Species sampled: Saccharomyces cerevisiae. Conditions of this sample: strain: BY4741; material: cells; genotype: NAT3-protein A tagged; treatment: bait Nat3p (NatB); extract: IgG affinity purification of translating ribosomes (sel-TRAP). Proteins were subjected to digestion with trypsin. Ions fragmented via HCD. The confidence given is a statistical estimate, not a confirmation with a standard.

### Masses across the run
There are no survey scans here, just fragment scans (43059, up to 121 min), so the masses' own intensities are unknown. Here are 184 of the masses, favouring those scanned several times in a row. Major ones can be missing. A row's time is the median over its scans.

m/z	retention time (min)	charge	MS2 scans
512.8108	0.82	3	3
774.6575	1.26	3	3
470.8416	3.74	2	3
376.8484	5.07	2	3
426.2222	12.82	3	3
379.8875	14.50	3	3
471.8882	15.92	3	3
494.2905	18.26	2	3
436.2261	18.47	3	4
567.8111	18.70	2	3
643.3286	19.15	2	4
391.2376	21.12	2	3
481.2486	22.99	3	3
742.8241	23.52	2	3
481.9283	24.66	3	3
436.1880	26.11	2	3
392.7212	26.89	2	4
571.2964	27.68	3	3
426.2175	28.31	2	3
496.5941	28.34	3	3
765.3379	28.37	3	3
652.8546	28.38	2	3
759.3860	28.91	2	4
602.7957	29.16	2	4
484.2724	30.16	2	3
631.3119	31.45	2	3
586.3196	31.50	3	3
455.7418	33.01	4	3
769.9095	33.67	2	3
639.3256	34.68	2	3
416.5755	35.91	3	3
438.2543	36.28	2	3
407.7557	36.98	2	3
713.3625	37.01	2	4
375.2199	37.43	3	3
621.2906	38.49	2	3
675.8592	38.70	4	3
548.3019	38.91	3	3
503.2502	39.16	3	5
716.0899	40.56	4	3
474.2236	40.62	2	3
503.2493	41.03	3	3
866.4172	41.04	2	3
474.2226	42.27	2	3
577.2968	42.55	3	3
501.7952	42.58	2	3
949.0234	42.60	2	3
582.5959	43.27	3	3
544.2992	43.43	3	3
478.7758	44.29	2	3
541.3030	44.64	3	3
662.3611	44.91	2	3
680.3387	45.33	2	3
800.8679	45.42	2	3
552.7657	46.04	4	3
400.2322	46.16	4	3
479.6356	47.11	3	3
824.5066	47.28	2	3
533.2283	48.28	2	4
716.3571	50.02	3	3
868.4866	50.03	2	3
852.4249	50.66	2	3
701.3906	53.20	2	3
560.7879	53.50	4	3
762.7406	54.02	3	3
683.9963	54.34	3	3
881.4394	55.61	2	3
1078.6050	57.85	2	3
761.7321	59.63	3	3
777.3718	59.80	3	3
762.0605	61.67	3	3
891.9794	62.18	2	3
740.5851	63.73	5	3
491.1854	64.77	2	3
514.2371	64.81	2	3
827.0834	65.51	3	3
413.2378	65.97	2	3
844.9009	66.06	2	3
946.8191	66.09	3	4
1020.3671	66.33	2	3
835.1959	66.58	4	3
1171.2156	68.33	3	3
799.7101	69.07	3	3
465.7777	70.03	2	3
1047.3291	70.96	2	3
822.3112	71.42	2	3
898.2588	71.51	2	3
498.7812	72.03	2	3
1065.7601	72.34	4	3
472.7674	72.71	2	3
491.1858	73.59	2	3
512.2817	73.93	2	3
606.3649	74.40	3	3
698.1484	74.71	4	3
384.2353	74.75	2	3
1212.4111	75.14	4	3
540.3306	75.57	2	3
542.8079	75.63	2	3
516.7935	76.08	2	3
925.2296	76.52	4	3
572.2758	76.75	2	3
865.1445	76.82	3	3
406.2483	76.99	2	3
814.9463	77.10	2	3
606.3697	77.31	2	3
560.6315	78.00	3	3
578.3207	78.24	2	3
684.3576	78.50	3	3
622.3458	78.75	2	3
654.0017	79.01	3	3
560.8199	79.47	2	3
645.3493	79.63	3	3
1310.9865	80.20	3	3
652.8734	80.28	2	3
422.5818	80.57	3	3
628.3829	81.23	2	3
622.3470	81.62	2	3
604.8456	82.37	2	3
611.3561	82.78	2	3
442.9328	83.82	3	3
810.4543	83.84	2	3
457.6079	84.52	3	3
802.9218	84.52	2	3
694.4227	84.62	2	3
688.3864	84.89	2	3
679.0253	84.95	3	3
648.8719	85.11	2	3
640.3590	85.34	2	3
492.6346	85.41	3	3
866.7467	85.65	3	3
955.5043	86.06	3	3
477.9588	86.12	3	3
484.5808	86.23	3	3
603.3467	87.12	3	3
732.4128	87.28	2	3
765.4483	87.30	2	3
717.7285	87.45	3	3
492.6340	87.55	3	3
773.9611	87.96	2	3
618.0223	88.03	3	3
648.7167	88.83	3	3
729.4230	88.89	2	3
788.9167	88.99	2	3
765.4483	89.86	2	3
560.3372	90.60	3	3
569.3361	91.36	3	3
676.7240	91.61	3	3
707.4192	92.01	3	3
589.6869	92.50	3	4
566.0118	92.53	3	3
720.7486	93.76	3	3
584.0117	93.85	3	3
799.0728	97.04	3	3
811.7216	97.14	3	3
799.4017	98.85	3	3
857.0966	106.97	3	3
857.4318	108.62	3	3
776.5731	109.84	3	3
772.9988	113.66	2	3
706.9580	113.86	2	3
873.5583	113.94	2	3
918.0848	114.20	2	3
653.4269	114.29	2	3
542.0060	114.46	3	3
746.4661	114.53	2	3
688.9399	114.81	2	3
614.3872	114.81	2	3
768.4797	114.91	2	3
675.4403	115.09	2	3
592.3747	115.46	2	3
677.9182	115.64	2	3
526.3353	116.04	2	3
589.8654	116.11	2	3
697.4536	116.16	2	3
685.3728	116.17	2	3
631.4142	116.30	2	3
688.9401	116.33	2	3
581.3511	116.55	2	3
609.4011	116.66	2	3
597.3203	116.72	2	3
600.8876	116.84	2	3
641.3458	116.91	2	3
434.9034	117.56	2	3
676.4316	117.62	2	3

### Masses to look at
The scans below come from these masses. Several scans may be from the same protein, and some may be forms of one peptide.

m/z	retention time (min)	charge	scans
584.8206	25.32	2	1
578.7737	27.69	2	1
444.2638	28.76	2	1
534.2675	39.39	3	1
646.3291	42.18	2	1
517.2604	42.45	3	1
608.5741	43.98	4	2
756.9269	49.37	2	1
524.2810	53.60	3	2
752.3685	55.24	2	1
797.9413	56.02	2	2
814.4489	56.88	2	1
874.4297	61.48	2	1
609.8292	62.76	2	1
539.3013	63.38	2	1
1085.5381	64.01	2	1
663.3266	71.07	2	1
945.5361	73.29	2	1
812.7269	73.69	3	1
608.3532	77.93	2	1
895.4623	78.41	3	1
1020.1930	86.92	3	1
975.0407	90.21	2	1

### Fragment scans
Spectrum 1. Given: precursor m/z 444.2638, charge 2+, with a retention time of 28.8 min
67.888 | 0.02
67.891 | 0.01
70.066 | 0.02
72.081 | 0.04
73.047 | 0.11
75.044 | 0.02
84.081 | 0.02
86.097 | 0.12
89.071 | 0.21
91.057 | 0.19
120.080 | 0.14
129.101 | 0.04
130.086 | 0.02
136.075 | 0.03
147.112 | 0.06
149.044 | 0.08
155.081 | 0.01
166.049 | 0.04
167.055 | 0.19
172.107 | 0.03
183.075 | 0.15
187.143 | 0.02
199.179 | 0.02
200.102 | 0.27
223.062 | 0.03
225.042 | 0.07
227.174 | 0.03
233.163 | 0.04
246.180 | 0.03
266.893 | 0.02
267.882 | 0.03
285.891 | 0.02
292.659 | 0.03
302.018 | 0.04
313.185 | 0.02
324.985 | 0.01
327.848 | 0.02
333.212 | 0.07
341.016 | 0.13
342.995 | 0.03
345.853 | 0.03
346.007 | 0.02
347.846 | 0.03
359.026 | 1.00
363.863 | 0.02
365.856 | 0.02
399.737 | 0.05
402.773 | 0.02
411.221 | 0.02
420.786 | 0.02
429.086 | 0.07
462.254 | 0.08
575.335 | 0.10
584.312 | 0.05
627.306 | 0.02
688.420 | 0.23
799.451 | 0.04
Peptide: AQLLESVK (confidence 99%)
Assigned peaks: b2 (200.102); y6 (688.420); b2-NH3 (183.075); imm. L/I (86.097); y5 (575.335); y4 (462.254); y3 (333.212); y1 (147.112); y7-H2O++ (399.737); y7-NH3 (799.451); imm. V (72.081); y1-H2O (129.101); a2 (172.107); y2 (246.180); b3 (313.185); y1-NH3 (130.086); imm. K-NH3 (84.081)

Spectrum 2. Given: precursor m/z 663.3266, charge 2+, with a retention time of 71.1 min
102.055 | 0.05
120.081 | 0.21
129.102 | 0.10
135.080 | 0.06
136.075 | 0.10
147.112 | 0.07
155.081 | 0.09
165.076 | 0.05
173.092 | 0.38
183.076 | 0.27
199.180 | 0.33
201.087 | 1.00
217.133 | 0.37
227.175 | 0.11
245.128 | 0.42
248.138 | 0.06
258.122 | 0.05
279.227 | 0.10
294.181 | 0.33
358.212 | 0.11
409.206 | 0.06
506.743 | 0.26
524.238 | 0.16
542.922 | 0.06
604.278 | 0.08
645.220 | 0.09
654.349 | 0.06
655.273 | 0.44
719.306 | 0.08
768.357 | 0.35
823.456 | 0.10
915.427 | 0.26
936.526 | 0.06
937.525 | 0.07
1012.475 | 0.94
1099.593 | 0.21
Peptide: EALPFIMDDFK (confidence 99%)
Assigned peaks: b2 (201.087); y8 (1012.475); y5 (655.273); int PF (245.128); a2 (173.092); int PF-CO (217.133); y6 (768.357); y2 (294.181); b2-H2O (183.076); y8++ (506.743); y7 (915.427); imm. F (120.081); y4 (524.238); int LPF (358.212); y1-H2O (129.102); int PFIMD (604.278); int PFIMDD (719.306); y1 (147.112); y3 (409.206); a1 (102.055)

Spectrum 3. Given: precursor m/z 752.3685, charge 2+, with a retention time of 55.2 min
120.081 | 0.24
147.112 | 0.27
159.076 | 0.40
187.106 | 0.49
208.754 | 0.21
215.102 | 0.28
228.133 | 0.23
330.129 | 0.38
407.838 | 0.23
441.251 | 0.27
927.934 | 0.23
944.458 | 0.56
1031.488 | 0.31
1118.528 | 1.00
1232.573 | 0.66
Peptide: TGLNSSSSTIDFFK (confidence 99%)
Assigned peaks: y10 (1118.528); y11 (1232.573); y8 (944.458); b2 (159.076); y9 (1031.488); y3 (441.251); y1 (147.112); imm. F (120.081); int LN (228.133)

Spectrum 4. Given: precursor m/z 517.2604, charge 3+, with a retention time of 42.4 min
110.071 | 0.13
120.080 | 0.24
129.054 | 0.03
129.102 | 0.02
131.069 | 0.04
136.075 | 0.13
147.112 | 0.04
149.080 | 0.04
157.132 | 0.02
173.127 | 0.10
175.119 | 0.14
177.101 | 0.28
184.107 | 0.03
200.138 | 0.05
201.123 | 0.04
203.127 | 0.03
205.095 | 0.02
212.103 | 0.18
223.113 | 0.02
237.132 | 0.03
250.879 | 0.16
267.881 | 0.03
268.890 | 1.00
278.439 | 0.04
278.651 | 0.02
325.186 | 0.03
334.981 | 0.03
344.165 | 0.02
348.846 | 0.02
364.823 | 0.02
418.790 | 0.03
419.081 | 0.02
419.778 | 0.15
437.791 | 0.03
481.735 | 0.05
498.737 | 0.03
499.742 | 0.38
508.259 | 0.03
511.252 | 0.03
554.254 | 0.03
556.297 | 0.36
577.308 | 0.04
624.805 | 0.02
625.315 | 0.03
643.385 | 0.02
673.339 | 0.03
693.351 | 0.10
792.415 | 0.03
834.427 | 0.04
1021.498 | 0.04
Peptide: GFPNINDVHPFHR (confidence 99%)
Assigned peaks: y4 (556.297); a2 (177.101); imm. F (120.080); y1 (175.119); imm. H (110.071); y5 (693.351); y8 (1021.498); y8++ (511.252); int PNIND (554.254); b6-H2O (625.315); y6 (792.415); int PNI (325.186); y11++ (673.339); y10++ (624.805); y4++ (278.651); b2 (205.095)

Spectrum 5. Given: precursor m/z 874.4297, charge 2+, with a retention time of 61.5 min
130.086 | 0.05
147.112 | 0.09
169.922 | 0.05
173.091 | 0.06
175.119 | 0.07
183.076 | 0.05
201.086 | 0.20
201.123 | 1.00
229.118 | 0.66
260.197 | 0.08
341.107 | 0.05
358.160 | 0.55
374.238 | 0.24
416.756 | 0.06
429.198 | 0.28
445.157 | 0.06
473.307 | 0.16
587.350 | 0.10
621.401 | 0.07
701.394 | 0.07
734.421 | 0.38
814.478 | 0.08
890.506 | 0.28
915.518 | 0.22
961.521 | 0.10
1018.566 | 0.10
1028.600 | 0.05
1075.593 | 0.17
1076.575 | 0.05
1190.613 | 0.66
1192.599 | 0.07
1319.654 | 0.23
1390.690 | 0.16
Peptide: DIEAEN[+0.9840]GGAGVFNVNLK (confidence 98%)
Assigned peaks: a2 (201.123); y12 (1190.613); b2 (229.118); b3 (358.160); y6 (734.421); y8 (890.506); b4 (429.198); y3 (374.238); y13 (1319.654); int EA (201.086); y11 (1075.593); y4 (473.307); y14 (1390.690); y10 (1018.566); y5 (587.350); y1 (147.112); y2 (260.197); int EA-CO (173.091); int EAEN[+0.9840] (445.157); y1-NH3 (130.086); int EA-H2O (183.076)

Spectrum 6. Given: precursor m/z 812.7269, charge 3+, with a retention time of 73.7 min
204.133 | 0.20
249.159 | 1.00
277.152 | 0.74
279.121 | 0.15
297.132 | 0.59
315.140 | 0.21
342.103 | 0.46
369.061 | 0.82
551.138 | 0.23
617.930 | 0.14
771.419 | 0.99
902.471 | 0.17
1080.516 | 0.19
Peptide: YLLEDDEWKNDIMPEILDGK (confidence 60%)
Assigned peaks: a2 (249.159); y7 (771.419); b2 (277.152); y2 (204.133)

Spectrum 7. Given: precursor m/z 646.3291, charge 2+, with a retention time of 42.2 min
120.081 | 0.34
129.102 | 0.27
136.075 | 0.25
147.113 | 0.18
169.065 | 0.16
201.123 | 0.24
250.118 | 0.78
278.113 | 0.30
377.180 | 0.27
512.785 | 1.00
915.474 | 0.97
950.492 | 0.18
Peptide: NYVPSVENLEK (confidence 90%)
Assigned peaks: y8 (915.474); a2 (250.118); b2 (278.113); b3 (377.180); y1-H2O (129.102); imm. Y (136.075); y1 (147.113)

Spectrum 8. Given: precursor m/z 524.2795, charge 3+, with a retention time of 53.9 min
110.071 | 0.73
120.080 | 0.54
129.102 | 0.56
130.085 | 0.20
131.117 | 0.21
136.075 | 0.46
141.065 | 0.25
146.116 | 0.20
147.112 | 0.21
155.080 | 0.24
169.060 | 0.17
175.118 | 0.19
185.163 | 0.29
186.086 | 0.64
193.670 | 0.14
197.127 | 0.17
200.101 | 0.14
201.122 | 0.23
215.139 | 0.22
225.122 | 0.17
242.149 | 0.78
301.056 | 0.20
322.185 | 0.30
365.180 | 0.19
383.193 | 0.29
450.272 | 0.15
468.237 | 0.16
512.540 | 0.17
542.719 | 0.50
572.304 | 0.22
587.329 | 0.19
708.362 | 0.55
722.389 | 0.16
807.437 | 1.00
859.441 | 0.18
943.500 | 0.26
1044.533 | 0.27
Peptide: ANEIVTDLQHFGVK (confidence 99%)
Assigned peaks: imm. H (110.071); b2 (186.086); y1-H2O (129.102); imm. F (120.080); y9 (1044.533); y8 (943.500); y10++ (572.304); y1 (147.112); y1-NH3 (130.085); y5 (587.329); b2-NH3 (169.060); y4 (450.272)

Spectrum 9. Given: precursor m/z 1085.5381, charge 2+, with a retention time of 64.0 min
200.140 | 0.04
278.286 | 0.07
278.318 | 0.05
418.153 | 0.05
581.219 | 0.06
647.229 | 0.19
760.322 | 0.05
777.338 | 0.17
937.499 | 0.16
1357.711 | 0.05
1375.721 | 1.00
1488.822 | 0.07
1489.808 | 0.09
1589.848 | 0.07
Peptide: STDNYTLPQTAQLNSFLEK (confidence 60%)
Assigned peaks: y12 (1375.721); b7-H2O (777.338); y14 (1589.848); b5 (581.219); y12-H2O (1357.711); b4 (418.153)

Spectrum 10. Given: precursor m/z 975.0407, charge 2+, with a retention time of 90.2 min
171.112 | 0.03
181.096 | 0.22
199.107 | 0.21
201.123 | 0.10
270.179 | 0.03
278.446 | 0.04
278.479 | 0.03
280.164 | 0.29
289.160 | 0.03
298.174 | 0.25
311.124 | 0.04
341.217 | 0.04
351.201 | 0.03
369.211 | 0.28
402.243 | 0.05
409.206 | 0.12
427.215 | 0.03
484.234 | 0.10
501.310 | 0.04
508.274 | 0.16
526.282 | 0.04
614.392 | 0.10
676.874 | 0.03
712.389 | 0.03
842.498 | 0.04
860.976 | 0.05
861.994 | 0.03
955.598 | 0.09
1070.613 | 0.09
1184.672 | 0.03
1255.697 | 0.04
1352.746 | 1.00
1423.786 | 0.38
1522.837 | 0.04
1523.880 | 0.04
Peptide: DIPTVAPANDLLDIVLNR (confidence 99%)
Assigned peaks: y12 (1352.746); y13 (1423.786); int PTVA (369.211); a3 (298.174); int PT-H2O (181.096); int PT (199.107); b5-H2O (508.274); b4-H2O (409.206); y5 (614.392); a2 (201.123); y8 (955.598); y9 (1070.613); y16++ (860.976); y3 (402.243); y4 (501.310); y11 (1255.697); b5 (526.282); y7 (842.498); y14 (1522.837); y2 (289.160); y13++ (712.389); y12++ (676.874); b4 (427.215); int VA (171.112)

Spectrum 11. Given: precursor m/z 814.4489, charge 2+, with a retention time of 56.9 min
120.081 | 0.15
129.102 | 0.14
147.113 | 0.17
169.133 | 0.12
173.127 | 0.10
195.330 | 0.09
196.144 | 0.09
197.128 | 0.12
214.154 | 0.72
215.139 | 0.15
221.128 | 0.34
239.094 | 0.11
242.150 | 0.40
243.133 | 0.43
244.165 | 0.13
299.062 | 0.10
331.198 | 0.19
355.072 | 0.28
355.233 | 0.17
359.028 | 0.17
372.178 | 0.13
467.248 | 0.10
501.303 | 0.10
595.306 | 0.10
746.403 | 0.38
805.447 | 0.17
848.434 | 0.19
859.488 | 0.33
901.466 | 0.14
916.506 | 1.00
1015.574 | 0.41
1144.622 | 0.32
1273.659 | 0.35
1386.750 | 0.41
Peptide: QLLEEVGLSSAGISPK (confidence 99%)
Assigned peaks: y10 (916.506); a2 (214.154); int LE (243.133); y11 (1015.574); y14 (1386.750); b2 (242.150); y8 (746.403); y13 (1273.659); y9 (859.488); y12 (1144.622); y3 (331.198); y1 (147.113); b3 (355.233); p-H2O++ (805.447); int LE-CO (215.139); y1-H2O (129.102); y2 (244.165); int LEE (372.178); b4-NH3 (467.248); y5 (501.303); b5-H2O (595.306)

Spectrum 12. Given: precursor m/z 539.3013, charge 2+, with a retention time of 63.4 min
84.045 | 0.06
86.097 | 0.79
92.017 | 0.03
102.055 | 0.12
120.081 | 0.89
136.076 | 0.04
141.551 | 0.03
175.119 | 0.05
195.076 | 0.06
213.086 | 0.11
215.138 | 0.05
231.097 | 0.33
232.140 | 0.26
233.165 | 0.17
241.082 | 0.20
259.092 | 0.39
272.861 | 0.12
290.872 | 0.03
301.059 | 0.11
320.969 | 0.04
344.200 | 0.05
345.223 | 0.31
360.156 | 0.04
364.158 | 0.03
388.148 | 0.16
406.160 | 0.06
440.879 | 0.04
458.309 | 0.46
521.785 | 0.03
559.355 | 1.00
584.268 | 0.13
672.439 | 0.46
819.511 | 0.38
Peptide: EEFLTLLGR (confidence 99%)
Assigned peaks: y5 (559.355); imm. F (120.081); imm. L/I (86.097); y4 (458.309); y6 (672.439); b2 (259.092); y7 (819.511); a2 (231.097); y3 (345.223); y2 (232.140); b2-H2O (241.082); b3-H2O (388.148); a1 (102.055); imm. E-H2O (84.045); b3 (406.160); int LT (215.138); y1 (175.119)

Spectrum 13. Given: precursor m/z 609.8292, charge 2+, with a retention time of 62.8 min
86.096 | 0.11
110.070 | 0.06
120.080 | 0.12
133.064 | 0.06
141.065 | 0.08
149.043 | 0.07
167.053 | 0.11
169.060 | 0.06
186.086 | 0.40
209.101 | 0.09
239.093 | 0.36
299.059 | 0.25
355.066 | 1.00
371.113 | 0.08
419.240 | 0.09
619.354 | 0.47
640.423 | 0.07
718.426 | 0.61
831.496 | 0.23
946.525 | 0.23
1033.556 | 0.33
Peptide: ANSDIVSLIMR (confidence 99%)
Assigned peaks: y6 (718.426); y5 (619.354); b2 (186.086); y9 (1033.556); y7 (831.496); y8 (946.525); imm. L/I (86.096); y3 (419.240); b4-NH3 (371.113); b2-NH3 (169.060)

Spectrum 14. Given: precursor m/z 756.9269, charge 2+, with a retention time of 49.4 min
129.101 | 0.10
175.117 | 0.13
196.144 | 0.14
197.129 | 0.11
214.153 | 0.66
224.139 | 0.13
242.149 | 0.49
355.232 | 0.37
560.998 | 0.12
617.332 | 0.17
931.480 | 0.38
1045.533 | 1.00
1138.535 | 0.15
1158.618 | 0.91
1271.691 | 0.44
Peptide: QLILNSNINLQSR (confidence 99%)
Assigned peaks: y9 (1045.533); y10 (1158.618); a2 (214.153); b2 (242.149); y11 (1271.691); y8 (931.480); b3 (355.232); y5 (617.332); b2-H2O (224.139); y1 (175.117)

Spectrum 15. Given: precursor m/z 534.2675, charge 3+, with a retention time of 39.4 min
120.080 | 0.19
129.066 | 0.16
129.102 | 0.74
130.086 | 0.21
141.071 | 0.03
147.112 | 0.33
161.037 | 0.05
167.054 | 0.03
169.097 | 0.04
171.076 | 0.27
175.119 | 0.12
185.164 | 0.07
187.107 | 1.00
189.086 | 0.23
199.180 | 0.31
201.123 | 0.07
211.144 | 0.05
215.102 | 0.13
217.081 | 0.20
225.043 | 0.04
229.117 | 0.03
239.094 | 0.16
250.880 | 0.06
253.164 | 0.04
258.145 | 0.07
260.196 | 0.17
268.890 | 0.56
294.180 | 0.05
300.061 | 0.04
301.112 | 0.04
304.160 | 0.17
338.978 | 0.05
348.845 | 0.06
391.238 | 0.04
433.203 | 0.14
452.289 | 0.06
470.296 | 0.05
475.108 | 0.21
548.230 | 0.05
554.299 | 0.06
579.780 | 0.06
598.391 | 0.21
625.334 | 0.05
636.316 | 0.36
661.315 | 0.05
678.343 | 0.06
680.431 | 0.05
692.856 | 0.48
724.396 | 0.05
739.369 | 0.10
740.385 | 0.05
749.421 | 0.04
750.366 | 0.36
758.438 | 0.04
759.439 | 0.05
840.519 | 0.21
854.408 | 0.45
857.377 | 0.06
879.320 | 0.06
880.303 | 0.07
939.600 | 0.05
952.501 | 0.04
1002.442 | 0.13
Peptide: TDIIRPEDLDEER (confidence 99%)
Assigned peaks: y11++ (692.856); y10++ (636.316); y12++ (750.366); a2 (189.086); b2 (217.081); y2 (304.160); y3 (433.203); y8 (1002.442); y1 (175.119); y9++ (579.780); y5 (661.315); y4 (548.230)
Probable second peptide in the scan: DVDNAYMIK [z=2] - y1 (147.112); b2 (215.102); y2 (260.196); y3 (391.238); y4 (554.299); y5 (625.334); y7 (854.408)

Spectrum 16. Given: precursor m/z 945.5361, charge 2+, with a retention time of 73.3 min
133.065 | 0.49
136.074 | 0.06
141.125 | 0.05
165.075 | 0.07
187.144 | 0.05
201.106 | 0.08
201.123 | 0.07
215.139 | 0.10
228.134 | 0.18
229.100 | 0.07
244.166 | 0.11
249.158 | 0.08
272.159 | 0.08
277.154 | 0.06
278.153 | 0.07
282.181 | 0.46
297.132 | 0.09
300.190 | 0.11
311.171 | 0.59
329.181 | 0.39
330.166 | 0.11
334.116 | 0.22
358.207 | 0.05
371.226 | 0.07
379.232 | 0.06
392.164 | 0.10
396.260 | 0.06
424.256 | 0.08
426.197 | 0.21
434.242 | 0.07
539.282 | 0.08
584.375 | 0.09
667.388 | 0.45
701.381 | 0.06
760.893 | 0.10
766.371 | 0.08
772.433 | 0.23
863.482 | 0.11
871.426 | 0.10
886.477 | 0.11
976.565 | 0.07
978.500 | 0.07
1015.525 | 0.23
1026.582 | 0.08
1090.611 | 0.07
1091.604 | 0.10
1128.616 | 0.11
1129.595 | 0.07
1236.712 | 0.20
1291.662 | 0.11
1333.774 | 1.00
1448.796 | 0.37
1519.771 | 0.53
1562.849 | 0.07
Peptide: GGLTIDPPIDEVVLLNPK (confidence 99%)
Assigned peaks: y12 (1333.774); b4-H2O (311.171); y12++ (667.388); b4 (329.181); y13 (1448.796); y14-H2O++ (772.433); y11 (1236.712); b3 (228.134); y2 (244.166); int TID (330.166); int LT (215.139); y5 (584.375); b6-H2O (539.282); b5-H2O (424.256); int GLT (272.159); y9 (1026.582); y3 (358.207); int LT-CO (187.144)

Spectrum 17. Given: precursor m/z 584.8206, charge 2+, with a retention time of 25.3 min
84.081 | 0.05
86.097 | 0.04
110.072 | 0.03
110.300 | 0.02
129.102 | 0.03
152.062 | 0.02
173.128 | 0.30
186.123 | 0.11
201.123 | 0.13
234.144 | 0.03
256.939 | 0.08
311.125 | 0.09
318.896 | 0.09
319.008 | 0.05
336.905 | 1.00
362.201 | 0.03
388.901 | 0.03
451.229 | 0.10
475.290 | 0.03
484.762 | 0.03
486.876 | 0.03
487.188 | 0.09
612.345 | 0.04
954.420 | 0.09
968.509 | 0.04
Peptide: SLENLHLQSK (confidence 99%)
Assigned peaks: a2 (173.128); b2 (201.123); imm. K-NH3 (84.081); y5 (612.345); y8 (968.509); imm. L/I (86.097); y4 (475.290); y1-H2O (129.102); imm. H (110.072); y8++ (484.762); y3 (362.201); y2 (234.144)

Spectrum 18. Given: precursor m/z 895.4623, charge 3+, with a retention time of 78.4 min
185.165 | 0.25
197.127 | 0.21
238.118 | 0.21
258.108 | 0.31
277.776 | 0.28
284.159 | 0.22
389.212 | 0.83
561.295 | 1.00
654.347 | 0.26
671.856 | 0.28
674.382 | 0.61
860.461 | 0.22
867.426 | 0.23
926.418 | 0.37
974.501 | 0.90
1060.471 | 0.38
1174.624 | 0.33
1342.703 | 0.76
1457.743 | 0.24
Peptide: STSISPVILDDVDPASINWITANQK (confidence 90%)
Assigned peaks: y5 (561.295); y8 (974.501); y3 (389.212); y12 (1342.703); y6 (674.382); y10 (1174.624); b3-H2O (258.108); y12++ (671.856); b7-H2O (654.347); y13 (1457.743); int SPV (284.159); y7 (860.461); int PV (197.127)

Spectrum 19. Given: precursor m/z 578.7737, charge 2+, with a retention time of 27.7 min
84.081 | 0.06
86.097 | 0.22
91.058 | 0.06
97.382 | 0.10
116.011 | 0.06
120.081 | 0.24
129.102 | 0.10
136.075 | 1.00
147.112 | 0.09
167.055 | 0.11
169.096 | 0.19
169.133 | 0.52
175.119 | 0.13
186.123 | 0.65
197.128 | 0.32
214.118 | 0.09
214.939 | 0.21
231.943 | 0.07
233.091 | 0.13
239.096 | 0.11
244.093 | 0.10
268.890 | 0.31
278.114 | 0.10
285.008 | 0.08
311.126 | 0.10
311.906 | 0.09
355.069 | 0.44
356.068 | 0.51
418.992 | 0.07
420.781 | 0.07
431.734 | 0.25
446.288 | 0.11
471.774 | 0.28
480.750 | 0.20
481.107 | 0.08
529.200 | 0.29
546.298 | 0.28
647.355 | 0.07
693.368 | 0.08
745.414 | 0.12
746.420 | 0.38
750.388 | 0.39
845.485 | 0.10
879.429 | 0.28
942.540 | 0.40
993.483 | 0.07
Peptide: YNEGFSNAVR (confidence 99%)
Assigned peaks: imm. Y (136.075); y7 (750.388); y5 (546.298); y8 (879.429); imm. F (120.081); y1 (175.119); b2 (278.114); y6 (693.368); y9 (993.483)

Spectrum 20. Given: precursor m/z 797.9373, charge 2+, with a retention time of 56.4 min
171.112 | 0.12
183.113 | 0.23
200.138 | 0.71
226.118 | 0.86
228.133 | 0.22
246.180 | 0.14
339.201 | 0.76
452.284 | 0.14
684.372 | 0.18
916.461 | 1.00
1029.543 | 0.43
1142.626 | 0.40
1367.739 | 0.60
Peptide: QVPQILPLEESDVK (confidence 90%)
Assigned peaks: y8 (916.461); int PQ (226.118); int PQI (339.201); a2 (200.138); y12 (1367.739); y9 (1029.543); y10 (1142.626); b2 (228.133); y12++ (684.372); int PQIL (452.284); y2 (246.180)

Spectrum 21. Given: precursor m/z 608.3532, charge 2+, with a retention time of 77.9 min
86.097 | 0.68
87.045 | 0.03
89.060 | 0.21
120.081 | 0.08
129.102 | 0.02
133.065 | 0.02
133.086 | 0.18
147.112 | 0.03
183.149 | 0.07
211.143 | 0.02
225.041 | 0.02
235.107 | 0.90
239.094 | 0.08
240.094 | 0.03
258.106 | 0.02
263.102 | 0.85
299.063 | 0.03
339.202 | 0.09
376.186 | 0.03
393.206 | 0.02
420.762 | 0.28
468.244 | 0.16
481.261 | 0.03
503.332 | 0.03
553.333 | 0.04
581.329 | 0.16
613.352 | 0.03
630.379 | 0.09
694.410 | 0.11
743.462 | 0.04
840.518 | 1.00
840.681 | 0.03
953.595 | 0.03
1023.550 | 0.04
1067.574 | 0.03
Peptide: DFIPLQELLK (confidence 99%)
Assigned peaks: y7 (840.518); a2 (235.107); b2 (263.102); imm. L/I (86.097); y7++ (420.762); int PLQE (468.244); int PLQEL (581.329); int PLQELL (694.410); y5 (630.379); int PLQ (339.202); imm. F (120.081); int IP-CO (183.149); y6 (743.462); b3 (376.186); y1 (147.112); y8 (953.595); y5-NH3 (613.352); y1-H2O (129.102); int QE (258.106); int IP (211.143)

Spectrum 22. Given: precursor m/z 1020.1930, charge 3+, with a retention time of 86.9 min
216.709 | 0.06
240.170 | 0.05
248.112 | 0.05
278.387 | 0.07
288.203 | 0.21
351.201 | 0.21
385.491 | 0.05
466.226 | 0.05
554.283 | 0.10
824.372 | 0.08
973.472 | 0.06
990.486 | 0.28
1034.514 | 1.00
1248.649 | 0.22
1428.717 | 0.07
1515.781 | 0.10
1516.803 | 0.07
Peptide: LYN[+0.9840]GNLSNIPEVIDPGITIPIYEEDIR (confidence 65%); else LYNGN[+0.9840]LSNIPEVIDPGITIPIYEEDIR (confidence 15%); else LYNGNLSN[+0.9840]IPEVIDPGITIPIYEEDIR (confidence 10%)
Assigned peaks, taking the likeliest candidate: y8 (1034.514); b9 (990.486); y10 (1248.649); y2 (288.203); int PEVID (554.283); y13 (1515.781); y6 (824.372); b13 (1428.717); b9-NH3 (973.472)

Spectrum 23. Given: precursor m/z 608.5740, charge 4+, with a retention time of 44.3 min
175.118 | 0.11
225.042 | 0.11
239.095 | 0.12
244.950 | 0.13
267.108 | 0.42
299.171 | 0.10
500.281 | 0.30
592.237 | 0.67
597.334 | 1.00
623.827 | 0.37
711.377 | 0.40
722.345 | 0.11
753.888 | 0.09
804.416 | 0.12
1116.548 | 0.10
Peptide: HETPLNIRPTSPYTLNPPVER (confidence 90%)
Assigned peaks: y5 (597.334); b2 (267.108); y6 (711.377); b11++ (623.827); y4 (500.281); b14++ (804.416); y1 (175.118); y5++ (299.171); b13++ (753.888)

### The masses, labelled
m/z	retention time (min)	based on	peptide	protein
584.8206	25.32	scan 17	SLENLHLQSK	RQT4
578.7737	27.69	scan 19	YNEGFSNAVR	CTF18
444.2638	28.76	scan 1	AQLLESVK	NOG1
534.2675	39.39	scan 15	TDIIRPEDLDEER	NOG1
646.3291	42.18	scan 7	NYVPSVENLEK	CAF130
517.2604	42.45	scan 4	GFPNINDVHPFHR	NOG1
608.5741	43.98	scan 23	HETPLNIRPTSPYTLNPPVER	FOL2
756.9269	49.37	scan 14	QLILNSNINLQSR	PUF2
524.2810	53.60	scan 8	ANEIVTDLQHFGVK	APL1
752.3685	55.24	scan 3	TGLNSSSSTIDFFK	CTF18
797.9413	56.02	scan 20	QVPQILPLEESDVK	RQT4
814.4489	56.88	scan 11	QLLEEVGLSSAGISPK	PUF2
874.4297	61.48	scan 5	DIEAEN[+0.9840]GGAGVFNVNLK	NOG1
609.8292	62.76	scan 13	ANSDIVSLIMR	CTF18
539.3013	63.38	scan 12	EEFLTLLGR	FOL2
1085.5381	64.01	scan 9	STDNYTLPQTAQLNSFLEK (uncertain)	PUF2, if the peptide is right
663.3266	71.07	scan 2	EALPFIMDDFK	APL1
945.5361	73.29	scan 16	GGLTIDPPIDEVVLLNPK	CTF18
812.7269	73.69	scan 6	YLLEDDEWKNDIMPEILDGK (uncertain)	NOG1, if the peptide is right
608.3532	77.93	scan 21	DFIPLQELLK	CAF130
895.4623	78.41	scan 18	STSISPVILDDVDPASINWITANQK	PUF2
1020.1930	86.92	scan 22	LYN[+0.9840]GNLSNIPEVIDPGITIPIYEEDIR (uncertain)	PUF2
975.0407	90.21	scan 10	DIPTVAPANDLLDIVLNR	NOG1

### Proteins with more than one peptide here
- Scans 1, 4, 5, 10 and 15: 5 peptides of Nucleolar GTP-binding protein 1 (NOG1, Q02892). These scans cover residues 7-24, 67-79, 290-310 and 401-417 of its 647 residues. Scan 6 may belong here too.
- Scans 2 and 8: 2 peptides of AP-2 complex subunit beta (APL1, P27351). These scans cover residues 12-25 and 93-103 of its 700 residues.
- Scans 3, 13, 16 and 19: 4 peptides of Chromosome transmission fidelity protein 18 (CTF18, P49956). These scans cover residues 519-529, 602-619, 669-682 and 722-731 of its 741 residues.
- Scans 7 and 21: 2 peptides of Protein CAF130 (CAF130, P53280). These scans cover residues 30-39 and 42-52 of its 1122 residues.
- Scans 11, 14, 18 and 22: 4 peptides of mRNA-binding protein PUF2 (PUF2, Q12221). These scans cover residues 6-32, 278-302 and 850-878 of its 1075 residues. Scan 9 may belong here too.
- Scans 12 and 23: 2 peptides of GTP cyclohydrolase 1 (FOL2, P51601). These scans cover residues 13-33 and 232-240 of its 243 residues.
- Scans 17 and 20: 2 peptides of RQC trigger complex subunit RQT4 (RQT4, P36119). These scans cover residues 13-26 and 457-466 of its 530 residues.